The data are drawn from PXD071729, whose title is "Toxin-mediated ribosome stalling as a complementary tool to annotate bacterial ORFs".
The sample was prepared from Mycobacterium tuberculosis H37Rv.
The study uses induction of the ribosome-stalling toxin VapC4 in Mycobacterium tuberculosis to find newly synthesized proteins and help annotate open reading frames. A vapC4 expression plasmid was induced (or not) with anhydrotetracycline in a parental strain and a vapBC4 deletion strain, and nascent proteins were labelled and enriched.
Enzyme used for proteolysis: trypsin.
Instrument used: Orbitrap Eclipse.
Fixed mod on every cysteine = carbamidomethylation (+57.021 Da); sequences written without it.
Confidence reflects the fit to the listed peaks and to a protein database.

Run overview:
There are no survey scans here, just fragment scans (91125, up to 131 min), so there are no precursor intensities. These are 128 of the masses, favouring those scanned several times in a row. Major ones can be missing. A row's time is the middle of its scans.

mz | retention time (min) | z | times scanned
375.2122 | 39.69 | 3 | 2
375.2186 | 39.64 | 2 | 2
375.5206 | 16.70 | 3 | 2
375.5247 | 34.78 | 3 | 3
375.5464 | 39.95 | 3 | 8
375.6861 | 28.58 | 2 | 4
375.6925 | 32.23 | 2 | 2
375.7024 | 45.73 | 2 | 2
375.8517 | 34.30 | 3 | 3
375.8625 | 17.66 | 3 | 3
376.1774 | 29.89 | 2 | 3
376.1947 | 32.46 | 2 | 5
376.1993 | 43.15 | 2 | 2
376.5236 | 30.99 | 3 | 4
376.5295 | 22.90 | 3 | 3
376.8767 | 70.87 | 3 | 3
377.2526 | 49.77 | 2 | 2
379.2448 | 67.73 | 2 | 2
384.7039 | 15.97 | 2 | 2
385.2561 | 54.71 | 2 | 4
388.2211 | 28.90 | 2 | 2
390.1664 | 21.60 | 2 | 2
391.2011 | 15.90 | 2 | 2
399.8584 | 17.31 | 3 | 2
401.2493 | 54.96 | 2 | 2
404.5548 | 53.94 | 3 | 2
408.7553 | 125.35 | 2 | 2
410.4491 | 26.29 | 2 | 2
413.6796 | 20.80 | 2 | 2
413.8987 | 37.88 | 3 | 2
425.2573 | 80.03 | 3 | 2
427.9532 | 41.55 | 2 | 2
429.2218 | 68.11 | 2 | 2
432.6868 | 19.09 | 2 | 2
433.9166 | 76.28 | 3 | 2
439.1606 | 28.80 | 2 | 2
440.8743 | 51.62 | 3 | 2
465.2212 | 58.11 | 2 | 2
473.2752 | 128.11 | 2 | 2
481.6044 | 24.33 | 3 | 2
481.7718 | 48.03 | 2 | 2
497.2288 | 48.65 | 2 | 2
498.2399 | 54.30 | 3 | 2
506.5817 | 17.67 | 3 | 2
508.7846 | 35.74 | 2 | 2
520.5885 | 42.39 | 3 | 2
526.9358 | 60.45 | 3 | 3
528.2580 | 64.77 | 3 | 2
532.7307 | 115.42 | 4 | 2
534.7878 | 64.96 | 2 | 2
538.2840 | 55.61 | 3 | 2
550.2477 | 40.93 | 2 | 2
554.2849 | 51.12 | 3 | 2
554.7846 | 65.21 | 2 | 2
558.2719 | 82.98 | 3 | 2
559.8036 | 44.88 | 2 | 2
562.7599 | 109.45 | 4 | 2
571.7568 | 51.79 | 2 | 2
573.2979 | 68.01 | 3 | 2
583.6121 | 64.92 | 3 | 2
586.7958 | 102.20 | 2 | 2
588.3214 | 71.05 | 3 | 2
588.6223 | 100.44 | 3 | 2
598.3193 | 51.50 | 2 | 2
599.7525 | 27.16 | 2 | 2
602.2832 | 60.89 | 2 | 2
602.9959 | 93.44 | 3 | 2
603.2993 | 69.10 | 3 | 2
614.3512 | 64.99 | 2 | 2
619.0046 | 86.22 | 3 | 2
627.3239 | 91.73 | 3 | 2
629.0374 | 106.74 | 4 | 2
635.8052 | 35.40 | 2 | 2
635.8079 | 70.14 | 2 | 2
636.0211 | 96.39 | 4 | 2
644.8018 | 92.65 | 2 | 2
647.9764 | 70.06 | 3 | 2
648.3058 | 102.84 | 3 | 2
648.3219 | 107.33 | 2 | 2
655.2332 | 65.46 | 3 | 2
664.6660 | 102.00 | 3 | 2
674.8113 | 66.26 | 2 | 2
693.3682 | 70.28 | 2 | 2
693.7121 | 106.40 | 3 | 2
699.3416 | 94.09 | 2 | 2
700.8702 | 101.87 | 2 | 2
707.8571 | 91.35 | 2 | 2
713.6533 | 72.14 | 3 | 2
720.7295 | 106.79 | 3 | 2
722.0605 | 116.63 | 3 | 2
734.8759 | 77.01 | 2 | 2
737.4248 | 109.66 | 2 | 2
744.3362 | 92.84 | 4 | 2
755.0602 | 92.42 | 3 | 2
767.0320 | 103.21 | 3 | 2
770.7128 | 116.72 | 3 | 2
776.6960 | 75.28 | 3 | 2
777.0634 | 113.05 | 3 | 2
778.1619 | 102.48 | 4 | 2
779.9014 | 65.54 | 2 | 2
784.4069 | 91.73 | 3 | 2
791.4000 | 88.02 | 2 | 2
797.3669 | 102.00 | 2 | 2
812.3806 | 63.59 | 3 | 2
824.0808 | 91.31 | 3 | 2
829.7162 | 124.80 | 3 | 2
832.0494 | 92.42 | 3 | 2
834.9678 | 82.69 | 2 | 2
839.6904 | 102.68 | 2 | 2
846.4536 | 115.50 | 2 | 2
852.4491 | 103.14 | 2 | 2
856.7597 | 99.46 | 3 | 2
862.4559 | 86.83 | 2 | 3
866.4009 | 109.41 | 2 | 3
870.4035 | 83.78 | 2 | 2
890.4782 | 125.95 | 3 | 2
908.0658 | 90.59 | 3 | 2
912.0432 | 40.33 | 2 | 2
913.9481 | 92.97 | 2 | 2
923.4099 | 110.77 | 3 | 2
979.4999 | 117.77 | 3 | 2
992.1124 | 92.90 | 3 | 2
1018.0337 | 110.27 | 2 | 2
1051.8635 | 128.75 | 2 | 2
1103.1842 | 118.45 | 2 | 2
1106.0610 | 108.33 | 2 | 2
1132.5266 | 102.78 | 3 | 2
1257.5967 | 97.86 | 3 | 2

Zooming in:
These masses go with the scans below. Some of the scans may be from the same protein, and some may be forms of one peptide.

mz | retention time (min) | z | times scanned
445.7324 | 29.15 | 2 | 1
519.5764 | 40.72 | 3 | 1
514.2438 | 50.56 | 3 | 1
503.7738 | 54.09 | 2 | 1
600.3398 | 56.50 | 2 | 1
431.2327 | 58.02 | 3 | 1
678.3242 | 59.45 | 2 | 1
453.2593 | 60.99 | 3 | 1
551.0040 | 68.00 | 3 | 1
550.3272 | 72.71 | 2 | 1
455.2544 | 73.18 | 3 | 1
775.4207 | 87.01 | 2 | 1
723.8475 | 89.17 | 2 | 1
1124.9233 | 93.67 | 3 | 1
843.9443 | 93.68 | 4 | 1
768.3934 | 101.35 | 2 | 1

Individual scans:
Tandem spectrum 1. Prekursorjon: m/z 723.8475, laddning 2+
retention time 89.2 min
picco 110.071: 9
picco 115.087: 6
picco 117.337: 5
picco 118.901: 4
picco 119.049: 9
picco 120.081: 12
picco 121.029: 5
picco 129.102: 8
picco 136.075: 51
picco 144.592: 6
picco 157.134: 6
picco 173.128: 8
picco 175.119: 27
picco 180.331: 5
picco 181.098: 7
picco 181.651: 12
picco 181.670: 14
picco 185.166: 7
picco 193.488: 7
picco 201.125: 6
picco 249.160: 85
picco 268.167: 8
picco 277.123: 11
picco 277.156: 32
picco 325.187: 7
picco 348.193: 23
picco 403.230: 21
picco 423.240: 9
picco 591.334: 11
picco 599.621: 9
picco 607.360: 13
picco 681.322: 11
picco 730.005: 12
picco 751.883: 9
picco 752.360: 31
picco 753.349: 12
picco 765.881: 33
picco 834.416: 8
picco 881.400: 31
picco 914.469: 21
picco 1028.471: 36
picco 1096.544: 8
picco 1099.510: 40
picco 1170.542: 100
Sequences that fit:
* YIAAFEAYDIDR | 99%
Fragment annotation: y1 175.119, y3 403.230, y5 681.322, y6 752.360, y7 881.400, y8 1028.471, y9 1099.510, y10 1170.542, b2 277.156, b3 348.193, a2 249.160, immonium F 120.081, immonium Y 136.075

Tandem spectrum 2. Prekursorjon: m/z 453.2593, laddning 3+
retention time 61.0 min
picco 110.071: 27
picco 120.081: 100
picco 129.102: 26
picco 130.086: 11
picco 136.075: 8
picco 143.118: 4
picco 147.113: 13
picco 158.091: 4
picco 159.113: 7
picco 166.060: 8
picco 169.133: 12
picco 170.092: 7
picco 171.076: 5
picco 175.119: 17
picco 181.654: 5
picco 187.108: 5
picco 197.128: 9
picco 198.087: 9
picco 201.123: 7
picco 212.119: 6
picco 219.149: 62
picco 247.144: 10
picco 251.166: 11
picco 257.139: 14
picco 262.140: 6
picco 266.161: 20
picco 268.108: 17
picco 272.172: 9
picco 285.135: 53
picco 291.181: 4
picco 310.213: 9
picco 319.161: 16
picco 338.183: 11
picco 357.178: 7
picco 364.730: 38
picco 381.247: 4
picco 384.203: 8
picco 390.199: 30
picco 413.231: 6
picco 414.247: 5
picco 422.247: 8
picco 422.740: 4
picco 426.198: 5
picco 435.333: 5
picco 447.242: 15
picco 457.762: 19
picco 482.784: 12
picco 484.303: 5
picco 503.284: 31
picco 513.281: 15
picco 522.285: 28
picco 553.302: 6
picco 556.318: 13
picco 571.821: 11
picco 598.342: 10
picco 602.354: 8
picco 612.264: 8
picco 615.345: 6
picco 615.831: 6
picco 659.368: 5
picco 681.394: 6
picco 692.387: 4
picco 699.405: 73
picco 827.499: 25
Sequences that fit:
* FVFHKPVLAGDK | 99%
Fragment annotation: y1 147.113, y2 262.140, y3 319.161, y4 390.199, y5 503.284, y6 602.354, y7 699.405, y8 827.499, y9 2+ 482.784, y10 2+ 556.318, b2 247.144, b5 659.368, y1-H2O 129.102, y1-NH3 130.086, y7-H2O 681.394, a2 219.149, PV-CO internal 169.133, PV internal 197.128, FH-CO internal 257.139, HK internal 266.161, FH internal 285.135, PVL internal 310.213, LAGD internal 357.178, VFH internal 384.203, FHK internal 413.231, PVLAGD internal 553.302, immonium H 110.071, immonium F 120.081

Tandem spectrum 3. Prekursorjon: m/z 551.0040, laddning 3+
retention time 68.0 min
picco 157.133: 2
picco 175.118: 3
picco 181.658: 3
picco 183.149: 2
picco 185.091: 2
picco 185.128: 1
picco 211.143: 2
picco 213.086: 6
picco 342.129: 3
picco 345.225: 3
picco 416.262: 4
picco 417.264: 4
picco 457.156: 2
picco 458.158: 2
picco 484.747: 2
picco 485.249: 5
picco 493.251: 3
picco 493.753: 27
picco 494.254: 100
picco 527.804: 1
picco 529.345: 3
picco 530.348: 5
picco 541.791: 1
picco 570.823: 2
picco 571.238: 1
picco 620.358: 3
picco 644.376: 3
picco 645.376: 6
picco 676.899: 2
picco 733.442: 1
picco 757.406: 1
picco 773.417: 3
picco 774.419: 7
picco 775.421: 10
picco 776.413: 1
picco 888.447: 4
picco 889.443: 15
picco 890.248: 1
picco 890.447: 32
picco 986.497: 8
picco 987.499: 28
Sequences that fit: unknown
Some peaks fit a peptide that may have been co-isolated: IPDEDLAGLR, 2+, precursor 549.79. Ions: y1 175.118, b2 211.143, y3 345.225, y4 416.262, y5 529.345, y6 644.376, y7 773.417, y8 888.447

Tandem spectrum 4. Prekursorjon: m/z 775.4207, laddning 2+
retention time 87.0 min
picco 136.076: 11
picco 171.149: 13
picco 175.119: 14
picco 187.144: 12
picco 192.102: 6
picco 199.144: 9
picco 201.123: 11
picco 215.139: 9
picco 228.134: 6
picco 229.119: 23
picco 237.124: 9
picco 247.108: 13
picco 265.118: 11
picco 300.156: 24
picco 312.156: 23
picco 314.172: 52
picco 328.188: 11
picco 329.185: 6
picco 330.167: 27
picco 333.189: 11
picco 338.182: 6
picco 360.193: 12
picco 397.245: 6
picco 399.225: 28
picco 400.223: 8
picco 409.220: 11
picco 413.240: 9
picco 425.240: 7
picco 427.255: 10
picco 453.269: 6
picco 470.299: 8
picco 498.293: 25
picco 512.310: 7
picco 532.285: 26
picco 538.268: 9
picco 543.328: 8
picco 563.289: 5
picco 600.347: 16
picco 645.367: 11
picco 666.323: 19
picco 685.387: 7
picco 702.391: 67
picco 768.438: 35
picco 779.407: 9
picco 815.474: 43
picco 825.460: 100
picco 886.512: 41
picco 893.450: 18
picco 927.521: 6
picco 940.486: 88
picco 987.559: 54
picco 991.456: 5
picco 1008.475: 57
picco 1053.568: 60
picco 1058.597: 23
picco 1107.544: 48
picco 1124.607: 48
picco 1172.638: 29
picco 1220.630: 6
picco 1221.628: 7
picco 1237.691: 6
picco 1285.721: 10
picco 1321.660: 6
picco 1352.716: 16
Sequences that fit:
* YTLNATALGLGGAATR | 99%
Fragment annotation: y1 175.119, y6 532.285, y7 645.367, y8 702.391, y9 815.474, y10 886.512, y11 987.559, y12 1058.597, y13 1172.638, y14 1285.721, b2 265.118, b5 563.289, b2-H2O 247.108, b3-H2O 360.193, a2 237.124, GLG internal 228.134, TLN internal 329.185, TLNA internal 400.223, immonium Y 136.076
Probable co-eluting peptide: VVDLAIDGPAGPIGTR, 2+, precursor 775.93. Ions: b2 199.144, b3 314.172, y3 333.189, b4 427.255, b5 498.293, y5 543.328, y6 600.347, y8 768.438, y9 825.460, y10 940.486, y11 1053.568, y12 1124.607, y13 1237.691, y14 1352.716

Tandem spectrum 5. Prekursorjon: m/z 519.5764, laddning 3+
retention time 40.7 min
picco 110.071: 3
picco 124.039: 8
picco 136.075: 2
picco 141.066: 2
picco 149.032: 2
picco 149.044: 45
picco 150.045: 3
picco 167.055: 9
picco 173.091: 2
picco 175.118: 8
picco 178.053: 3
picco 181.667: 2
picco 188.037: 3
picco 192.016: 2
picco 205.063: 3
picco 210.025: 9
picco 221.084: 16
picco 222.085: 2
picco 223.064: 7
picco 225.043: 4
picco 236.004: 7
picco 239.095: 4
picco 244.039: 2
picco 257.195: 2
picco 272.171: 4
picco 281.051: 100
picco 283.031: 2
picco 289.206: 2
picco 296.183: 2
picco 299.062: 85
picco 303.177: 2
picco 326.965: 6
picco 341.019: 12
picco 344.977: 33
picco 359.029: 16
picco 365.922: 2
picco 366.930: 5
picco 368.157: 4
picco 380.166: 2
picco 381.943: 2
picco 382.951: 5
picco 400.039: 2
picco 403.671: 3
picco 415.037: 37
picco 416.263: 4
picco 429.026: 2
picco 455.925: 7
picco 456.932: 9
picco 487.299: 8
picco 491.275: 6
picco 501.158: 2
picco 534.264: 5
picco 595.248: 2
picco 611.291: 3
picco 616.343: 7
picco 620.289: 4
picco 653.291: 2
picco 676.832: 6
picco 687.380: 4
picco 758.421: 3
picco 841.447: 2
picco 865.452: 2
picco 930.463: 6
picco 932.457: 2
Sequences that fit:
* GM(ox)IGDHGDAAEAIQR | 90%
Fragment annotation: y1 175.118, y2 303.177, y3 416.263, y4 487.299, y5 616.343, y6 687.380, y7 758.421, y9 930.463, y10 2+ 534.264, y12 2+ 620.289, y13 2+ 676.832, b2 205.063, y12-H2O 2+ 611.291, b2-CH4SO 141.066, immonium H 110.071

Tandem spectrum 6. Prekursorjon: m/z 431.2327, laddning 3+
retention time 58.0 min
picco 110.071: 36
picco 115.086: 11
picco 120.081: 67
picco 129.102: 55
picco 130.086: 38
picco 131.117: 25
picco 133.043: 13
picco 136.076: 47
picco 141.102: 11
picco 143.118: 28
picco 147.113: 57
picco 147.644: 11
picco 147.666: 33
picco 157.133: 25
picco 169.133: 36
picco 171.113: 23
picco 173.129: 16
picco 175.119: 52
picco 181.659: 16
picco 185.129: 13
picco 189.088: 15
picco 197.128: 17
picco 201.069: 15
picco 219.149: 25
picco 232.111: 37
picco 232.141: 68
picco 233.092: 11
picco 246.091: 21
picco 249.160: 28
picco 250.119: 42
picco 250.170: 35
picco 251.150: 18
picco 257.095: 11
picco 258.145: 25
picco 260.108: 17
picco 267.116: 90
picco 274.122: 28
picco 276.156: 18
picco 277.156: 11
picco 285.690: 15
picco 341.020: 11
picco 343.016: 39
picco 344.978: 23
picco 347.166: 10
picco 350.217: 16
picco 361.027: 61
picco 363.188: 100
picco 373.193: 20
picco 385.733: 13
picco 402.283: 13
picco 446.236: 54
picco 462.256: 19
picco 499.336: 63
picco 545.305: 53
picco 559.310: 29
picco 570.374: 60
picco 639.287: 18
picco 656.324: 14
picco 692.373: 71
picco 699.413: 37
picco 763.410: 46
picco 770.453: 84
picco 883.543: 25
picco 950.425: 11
Sequences that fit:
* MNYLAEAPVKR | 99%
Fragment annotation: y1 175.119, y3 402.283, y4 499.336, y4 2+ 250.170, y5 570.374, y5 2+ 285.690, y6 699.413, y6 2+ 350.217, y7 770.453, y7 2+ 385.733, y8 883.543, b2 246.091, immonium Y 136.076
Probable co-eluting peptide: VAFVVDGR, 2+, precursor 431.74. Ions: b2 171.113, y2 232.141, y3 347.166, y4 446.236, y5 545.305, y6 692.373, y7 763.410

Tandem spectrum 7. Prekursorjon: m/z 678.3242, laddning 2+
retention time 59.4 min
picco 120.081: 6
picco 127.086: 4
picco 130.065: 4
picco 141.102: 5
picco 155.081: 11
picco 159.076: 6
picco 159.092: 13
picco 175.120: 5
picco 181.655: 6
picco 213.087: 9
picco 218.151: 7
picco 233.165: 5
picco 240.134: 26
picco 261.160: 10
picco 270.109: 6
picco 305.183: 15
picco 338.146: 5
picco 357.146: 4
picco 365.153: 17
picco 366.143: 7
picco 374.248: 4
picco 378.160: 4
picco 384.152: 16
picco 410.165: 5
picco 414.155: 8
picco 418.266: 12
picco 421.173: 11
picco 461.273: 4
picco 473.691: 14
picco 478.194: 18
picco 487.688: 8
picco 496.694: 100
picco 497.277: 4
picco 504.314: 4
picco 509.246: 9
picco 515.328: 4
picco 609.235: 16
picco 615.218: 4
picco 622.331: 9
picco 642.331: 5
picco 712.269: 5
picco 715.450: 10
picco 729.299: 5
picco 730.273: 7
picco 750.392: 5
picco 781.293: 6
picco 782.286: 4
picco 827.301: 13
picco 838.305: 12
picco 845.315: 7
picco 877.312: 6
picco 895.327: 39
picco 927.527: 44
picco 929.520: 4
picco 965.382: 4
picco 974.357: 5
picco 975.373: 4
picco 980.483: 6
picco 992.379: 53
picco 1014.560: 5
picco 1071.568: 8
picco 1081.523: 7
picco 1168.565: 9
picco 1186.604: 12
Sequences that fit:
* WSTTEQLGYNR picked at isotope +1 | 90%
Fragment annotation: y1 175.120, y4 509.246, y5 622.331, y6 750.392, y8 980.483, y9 1081.523, y10 1168.565, immonium W 159.092

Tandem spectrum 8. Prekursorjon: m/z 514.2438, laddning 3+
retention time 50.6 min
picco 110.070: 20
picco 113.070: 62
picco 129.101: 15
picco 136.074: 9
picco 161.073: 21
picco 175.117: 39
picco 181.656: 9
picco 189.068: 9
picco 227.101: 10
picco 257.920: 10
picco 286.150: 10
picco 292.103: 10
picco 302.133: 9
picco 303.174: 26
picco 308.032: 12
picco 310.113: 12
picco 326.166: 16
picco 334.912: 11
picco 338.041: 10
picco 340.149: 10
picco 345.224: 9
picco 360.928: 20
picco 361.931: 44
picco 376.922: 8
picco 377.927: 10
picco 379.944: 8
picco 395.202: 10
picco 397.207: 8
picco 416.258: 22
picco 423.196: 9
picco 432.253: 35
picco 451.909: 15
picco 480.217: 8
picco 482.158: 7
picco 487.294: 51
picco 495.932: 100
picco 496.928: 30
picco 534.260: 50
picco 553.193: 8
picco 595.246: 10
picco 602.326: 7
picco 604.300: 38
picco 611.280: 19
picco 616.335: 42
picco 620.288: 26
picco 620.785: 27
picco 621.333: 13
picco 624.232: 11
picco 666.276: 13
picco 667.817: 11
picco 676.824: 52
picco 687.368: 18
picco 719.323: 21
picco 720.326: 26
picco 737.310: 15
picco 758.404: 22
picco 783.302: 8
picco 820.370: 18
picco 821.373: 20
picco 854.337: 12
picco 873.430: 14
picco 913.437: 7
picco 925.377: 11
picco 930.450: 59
Against scan 5, the neutral mass is about 16.00 Da lighter. Recurring here: that scan's y4, y5, y6, y7, y9, y10 2+, y12 2+ and y13 2+. Moved by the same mass: that scan's b2 to 189.068.
Sequences that fit:
* GMIGDHGDAAEAIQR | 99%
Fragment annotation: y1 175.117, y2 303.174, y3 416.258, y4 487.294, y5 616.335, y6 687.368, y7 758.404, y8 873.430, y9 930.450, y10 2+ 534.260, y12 2+ 620.288, y13 2+ 676.824, b2 189.068, b8 783.302, b9 854.337, b10 925.377, y2-NH3 286.150, y9-NH3 913.437, y12-H2O 2+ 611.280, y13-H2O 2+ 667.817, a2 161.073, GDH internal 310.113, IGDH internal 423.196, immonium H 110.070, y12 2+ M+1 620.785
Probable co-eluting peptide: KLYSQVTDGDSGLR, 3+, precursor 513.60. Ions: y3 345.224, y4 432.253, y6 604.300, y7 719.323, y8 820.370

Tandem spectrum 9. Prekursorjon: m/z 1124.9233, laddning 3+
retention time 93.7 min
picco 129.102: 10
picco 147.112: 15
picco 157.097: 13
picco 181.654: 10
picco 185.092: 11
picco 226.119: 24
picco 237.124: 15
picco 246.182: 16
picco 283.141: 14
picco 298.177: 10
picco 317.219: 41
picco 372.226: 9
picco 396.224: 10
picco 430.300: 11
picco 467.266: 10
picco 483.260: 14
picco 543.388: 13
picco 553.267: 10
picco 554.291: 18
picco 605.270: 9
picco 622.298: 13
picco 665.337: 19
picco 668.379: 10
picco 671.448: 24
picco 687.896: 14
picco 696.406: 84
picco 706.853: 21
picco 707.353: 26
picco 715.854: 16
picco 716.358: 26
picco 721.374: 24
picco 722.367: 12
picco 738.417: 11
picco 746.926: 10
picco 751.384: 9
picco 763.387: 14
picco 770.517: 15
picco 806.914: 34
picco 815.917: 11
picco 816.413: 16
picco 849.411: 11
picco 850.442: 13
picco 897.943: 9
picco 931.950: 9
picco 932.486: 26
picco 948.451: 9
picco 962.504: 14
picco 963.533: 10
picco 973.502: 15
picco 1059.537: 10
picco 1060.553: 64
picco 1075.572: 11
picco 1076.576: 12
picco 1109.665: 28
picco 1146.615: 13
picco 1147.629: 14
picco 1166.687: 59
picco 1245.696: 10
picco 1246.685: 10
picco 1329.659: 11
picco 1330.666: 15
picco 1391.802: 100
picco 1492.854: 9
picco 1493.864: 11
Sequences that fit:
* SPLGQALAGHQPGDTVTYSTPQGPNQVQLLAVK | 99%
Fragment annotation: y1 147.112, y2 246.182, y3 317.219, y4 430.300, y5 543.388, y6 671.448, y7 770.517, y10 1109.665, y11 1166.687, y13 1391.802, y13 2+ 696.406, y14 1492.854, y14 2+ 746.926, b2 185.092, b3 298.177, b5 483.260, b6 554.291, b8 738.417, b10 932.486, b11 1060.553, b14 1329.659, b14 2+ 665.337, b15 2+ 715.854, b17 2+ 815.917, y1-H2O 129.102, y13-NH3 2+ 687.896, y18-NH3 2+ 963.533, b15-H2O 2+ 706.853, b15-NH3 2+ 707.353, b17-H2O 2+ 806.914, b19-H2O 2+ 931.950, a2 157.097, QP internal 226.119, QPG internal 283.141, PLGQ internal 396.224, PLGQA internal 467.266, PQGPNQ internal 622.298, b15 2+ M+1 716.358, b17 2+ M+1 816.413, b14 M+1 1330.666, y14 M+1 1493.864

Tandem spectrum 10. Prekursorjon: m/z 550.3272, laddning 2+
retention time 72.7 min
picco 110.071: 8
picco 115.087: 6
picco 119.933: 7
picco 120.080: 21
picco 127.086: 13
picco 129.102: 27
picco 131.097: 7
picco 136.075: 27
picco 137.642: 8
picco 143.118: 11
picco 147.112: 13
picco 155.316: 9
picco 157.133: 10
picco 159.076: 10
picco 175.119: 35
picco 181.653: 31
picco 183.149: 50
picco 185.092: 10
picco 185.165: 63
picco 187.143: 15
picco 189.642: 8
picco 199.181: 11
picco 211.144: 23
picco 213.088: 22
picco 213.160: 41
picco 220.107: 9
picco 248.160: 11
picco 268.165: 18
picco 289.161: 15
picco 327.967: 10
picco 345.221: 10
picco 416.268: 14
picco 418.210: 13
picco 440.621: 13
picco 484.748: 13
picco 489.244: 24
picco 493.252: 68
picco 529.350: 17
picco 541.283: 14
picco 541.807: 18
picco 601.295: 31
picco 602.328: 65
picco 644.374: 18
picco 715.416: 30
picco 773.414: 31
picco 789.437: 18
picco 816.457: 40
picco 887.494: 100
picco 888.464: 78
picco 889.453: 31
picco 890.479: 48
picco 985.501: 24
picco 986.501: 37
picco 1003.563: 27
Sequences that fit:
* VLATLLAENR | 99%
Fragment annotation: y1 175.119, y2 289.161, y3 418.210, y4 489.244, y5 602.328, y6 715.416, y7 816.457, y8 887.494, b2 213.160, a2 185.165, precursor-NH3 2+ 541.807

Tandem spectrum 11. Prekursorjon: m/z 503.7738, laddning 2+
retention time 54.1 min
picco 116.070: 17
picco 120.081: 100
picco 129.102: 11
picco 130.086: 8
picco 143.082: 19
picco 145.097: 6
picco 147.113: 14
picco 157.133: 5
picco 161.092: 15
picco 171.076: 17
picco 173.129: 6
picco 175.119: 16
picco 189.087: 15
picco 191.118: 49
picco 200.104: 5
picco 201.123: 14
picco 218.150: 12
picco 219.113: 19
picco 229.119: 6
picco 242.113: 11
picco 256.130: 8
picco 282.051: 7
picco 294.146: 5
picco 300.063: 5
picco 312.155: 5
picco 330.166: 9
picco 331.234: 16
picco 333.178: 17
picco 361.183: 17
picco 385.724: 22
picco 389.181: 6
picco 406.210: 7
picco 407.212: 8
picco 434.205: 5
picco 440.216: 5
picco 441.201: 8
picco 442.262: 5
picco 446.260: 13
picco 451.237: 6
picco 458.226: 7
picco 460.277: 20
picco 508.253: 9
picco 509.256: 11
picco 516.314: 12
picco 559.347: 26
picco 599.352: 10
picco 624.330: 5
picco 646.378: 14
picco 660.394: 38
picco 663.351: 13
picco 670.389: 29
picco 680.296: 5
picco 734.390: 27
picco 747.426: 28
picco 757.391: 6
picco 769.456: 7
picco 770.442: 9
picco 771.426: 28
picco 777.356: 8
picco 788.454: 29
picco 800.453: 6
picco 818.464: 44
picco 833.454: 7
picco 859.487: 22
Sequences that fit:
* STATSLLGEK | 99%
Fragment annotation: y1 147.113, y3 333.178, y4 446.260, y5 559.347, y6 646.378, y7 747.426, y8 818.464, b2 189.087, y1-H2O 129.102, y1-NH3 130.086, y8-H2O 800.453, b2-H2O 171.076, b3-H2O 242.113, a2 161.092

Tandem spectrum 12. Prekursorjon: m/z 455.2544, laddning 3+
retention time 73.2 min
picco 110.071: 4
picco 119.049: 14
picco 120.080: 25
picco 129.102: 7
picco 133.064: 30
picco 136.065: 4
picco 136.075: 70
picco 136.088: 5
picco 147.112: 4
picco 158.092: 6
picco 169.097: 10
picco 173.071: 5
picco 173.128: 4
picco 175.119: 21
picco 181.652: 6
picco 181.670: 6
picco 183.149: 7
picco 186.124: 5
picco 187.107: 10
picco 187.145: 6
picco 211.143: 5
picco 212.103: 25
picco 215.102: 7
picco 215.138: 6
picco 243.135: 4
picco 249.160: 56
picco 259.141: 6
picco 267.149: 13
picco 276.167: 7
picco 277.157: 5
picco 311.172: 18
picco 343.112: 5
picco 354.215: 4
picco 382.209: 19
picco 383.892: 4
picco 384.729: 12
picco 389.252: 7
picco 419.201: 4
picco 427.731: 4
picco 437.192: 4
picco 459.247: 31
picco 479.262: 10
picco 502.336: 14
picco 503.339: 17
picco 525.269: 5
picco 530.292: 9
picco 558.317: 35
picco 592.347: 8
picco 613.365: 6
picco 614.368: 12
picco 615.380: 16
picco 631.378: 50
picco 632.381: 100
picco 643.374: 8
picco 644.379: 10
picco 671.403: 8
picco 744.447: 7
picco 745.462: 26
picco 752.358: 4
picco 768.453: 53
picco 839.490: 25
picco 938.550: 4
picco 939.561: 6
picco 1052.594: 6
Sequences that fit:
* VDPNVAPIVFHR | 99%
Fragment annotation: y1 175.119, y3 459.247, y4 558.317, y5 671.403, y6 768.453, y6 2+ 384.729, y7 839.490, y8 938.550, y10 3+ 383.892, b2 215.102, b5 525.269, b10 1052.594, y1-NH3 158.092, a2 187.107, PNV internal 311.172, PNVA internal 382.209, PNVAP internal 479.262, PNVAPI internal 592.347, immonium H 110.071, immonium F 120.080

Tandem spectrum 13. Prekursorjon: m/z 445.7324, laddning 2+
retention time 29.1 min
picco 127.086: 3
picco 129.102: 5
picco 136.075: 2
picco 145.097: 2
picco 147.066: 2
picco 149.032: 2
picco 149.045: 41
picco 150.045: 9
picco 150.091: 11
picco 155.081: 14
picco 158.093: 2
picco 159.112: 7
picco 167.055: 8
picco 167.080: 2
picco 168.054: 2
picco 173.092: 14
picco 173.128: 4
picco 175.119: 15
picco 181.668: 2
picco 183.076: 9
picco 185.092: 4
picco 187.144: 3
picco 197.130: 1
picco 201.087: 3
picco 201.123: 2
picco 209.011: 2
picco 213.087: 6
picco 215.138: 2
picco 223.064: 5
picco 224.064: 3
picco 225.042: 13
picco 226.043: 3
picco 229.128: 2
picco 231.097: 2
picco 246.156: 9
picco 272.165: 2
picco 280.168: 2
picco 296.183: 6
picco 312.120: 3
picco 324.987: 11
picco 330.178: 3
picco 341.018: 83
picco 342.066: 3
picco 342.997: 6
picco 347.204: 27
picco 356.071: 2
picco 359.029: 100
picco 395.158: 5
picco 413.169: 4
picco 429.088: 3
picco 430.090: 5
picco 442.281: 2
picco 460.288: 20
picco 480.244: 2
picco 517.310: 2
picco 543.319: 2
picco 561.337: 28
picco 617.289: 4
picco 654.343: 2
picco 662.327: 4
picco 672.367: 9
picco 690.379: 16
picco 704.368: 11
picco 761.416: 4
Sequences that fit:
* EAETLTAR | 99%
Fragment annotation: y1 175.119, y2 246.156, y3 347.204, y4 460.288, y5 561.337, y6 690.379, y7 761.416, b2 201.087, y1-NH3 158.093, y2-NH3 229.128, y3-NH3 330.178, y4-H2O 442.281, y5-H2O 2+ 272.165, y6-H2O 672.367, b2-H2O 183.076, b3-H2O 312.120, b4-H2O 413.169, a2 173.092

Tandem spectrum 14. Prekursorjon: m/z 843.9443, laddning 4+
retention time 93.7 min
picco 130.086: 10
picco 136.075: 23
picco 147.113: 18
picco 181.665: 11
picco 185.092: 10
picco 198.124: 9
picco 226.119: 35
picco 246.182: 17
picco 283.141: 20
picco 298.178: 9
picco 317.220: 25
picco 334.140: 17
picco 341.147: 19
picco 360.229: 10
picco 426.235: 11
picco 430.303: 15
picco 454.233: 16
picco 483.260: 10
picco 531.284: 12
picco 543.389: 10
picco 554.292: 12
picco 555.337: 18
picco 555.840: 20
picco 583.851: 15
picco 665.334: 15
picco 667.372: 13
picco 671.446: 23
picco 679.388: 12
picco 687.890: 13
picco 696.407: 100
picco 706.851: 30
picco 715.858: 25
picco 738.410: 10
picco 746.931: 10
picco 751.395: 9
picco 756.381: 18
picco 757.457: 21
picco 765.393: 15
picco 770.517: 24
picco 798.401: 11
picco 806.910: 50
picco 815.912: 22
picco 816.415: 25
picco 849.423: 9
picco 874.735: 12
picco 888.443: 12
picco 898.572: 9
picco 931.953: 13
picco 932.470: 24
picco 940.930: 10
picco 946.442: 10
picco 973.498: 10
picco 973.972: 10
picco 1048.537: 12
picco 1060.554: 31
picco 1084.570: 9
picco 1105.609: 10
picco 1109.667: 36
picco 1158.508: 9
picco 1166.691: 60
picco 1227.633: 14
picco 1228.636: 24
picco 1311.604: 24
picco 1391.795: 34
The same neutral mass as scan 9, in a different charge state and at about the same time. Shared peaks include scan 9's y5, y6, y7, y10, y11, y13, y13 2+ and y14 2+.
Sequences that fit:
* SPLGQALAGHQPGDTVTYSTPQGPNQVQLLAVK | 99%
Fragment annotation: y1 147.113, y2 246.182, y3 317.220, y4 430.303, y5 543.389, y6 671.446, y7 770.517, y8 898.572, y10 1109.667, y10 2+ 555.337, y11 1166.691, y11 2+ 583.851, y13 1391.795, y13 2+ 696.407, y14 2+ 746.931, b2 185.092, b3 298.178, b5 483.260, b6 554.292, b7 667.372, b8 738.410, b11 1060.554, b14 2+ 665.334, b15 2+ 715.858, b16 2+ 765.393, b17 2+ 815.912, y1-NH3 130.086, y13-NH3 2+ 687.890, b15-H2O 2+ 706.851, b16-H2O 2+ 756.381, b17-H2O 2+ 806.910, b18-H2O 2+ 888.443, b19-H2O 2+ 931.953, QP-CO internal 198.124, QP internal 226.119, QPG internal 283.141, immonium Y 136.075, y10 2+ M+1 555.840, b17 2+ M+1 816.415

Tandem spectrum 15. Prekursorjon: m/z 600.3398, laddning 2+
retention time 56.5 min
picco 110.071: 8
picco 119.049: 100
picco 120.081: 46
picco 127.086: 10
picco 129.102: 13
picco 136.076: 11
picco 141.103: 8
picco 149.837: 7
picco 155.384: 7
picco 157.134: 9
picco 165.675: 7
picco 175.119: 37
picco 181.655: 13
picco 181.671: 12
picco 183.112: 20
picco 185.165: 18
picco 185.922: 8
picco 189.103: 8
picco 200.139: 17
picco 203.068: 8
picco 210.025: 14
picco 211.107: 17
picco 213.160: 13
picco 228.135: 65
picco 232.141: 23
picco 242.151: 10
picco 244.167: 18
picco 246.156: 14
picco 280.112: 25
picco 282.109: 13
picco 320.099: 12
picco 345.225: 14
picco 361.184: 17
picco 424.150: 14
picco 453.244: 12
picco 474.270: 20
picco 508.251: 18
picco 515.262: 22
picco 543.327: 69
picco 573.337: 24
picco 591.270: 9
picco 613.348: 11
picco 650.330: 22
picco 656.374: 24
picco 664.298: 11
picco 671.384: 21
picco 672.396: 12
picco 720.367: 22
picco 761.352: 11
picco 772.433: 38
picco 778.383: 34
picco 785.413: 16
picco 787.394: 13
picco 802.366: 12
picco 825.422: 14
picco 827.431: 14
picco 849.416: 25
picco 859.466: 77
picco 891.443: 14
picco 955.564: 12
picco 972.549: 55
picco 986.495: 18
Sequences that fit:
* LNLSTQPTVAR | 99%
Fragment annotation: y1 175.119, y2 246.156, y3 345.225, y5 543.327, y6 671.384, y7 772.433, y8 859.466, y9 972.549, b2 228.135, b2-NH3 211.107, a2 200.139

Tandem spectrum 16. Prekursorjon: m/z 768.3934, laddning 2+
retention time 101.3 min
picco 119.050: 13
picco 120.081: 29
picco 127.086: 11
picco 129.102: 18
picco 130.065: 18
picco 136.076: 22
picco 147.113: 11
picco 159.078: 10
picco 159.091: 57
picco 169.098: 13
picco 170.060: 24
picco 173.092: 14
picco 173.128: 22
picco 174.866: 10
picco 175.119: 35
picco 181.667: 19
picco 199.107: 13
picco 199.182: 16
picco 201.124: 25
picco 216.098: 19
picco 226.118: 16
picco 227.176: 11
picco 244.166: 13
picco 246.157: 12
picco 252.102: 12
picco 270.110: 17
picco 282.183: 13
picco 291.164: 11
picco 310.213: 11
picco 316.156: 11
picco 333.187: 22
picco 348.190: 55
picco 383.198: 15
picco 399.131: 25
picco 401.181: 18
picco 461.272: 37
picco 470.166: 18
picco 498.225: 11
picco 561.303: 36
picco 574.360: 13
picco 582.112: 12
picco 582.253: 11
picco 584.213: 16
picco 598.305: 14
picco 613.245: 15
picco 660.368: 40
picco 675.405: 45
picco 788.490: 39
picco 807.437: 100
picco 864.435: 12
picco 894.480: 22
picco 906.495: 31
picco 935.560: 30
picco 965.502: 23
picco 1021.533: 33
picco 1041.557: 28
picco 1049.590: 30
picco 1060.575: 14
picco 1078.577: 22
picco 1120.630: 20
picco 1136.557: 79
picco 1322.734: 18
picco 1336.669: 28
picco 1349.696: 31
Sequences that fit:
* WGGDANFITIIGGSK | 99%
Fragment annotation: y1 147.113, y3 291.164, y4 348.190, y5 461.272, y6 574.360, y7 675.405, y8 788.490, y9 935.560, y10 1049.590, y11 1120.630, y14 1349.696, y1-H2O 129.102, b6-NH3 584.213, immonium F 120.081, immonium W 159.091
Probable co-eluting peptide: EASLDDVFVEVTGR, 2+, precursor 768.88. Ions: y1 175.119, y3 333.187, y5 561.303, y6 660.368, y7 807.437, y9 1021.533, y10 1136.557, y12 1336.669

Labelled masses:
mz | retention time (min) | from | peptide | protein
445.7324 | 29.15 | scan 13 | EAETLTAR | Rv3788
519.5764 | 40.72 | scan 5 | GM(ox)IGDHGDAAEAIQR | Rv3788
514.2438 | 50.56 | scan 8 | GMIGDHGDAAEAIQR | Rv3788
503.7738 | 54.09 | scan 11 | STATSLLGEK | sigH
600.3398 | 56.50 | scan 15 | LNLSTQPTVAR | Possible conserved transmembrane protein (I6Y3V3)
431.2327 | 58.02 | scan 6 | MNYLAEAPVKR | Rv2613c
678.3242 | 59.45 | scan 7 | WSTTEQLGYNR picked at isotope +1 | ldtB
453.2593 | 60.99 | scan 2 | FVFHKPVLAGDK | Rv0637
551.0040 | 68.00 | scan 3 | no label | -
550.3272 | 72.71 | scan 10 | VLATLLAENR | Possible conserved transmembrane protein (I6Y3V3)
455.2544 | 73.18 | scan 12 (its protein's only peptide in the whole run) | VDPNVAPIVFHR | Possible oxidoreductase (O53667) (rests on one peptide)
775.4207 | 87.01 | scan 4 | YTLNATALGLGGAATR | ldtB
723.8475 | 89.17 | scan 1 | YIAAFEAYDIDR | sigG
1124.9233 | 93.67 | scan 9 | SPLGQALAGHQPGDTVTYSTPQGPNQVQLLAVK | Rv3788
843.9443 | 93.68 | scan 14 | SPLGQALAGHQPGDTVTYSTPQGPNQVQLLAVK | Rv3788
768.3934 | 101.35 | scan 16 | WGGDANFITIIGGSK | Rv2613c

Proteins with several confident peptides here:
- Scans 4 and 7: 2 peptides of L,D-transpeptidase 2 (ldtB, I6Y9J2). These scans cover residues 112-122 and 124-139 of its 408 residues.
- Scans 5, 8, 9, 13 and 14: 3 peptides of Uncharacterized protein Rv3788 (Rv3788, P9WKW7). These scans cover residues 41-55 and 118-158 of its 161 residues.
- Scans 6 and 16: 2 peptides of AP-4-A phosphorylase (Rv2613c, P9WMK9). These scans cover residues 36-46 and 160-174 of its 195 residues.
- Scans 10 and 15: 2 peptides of Possible conserved transmembrane protein (Rv0473, I6Y3V3). These scans cover residues 16-26 and 219-228 of its 456 residues.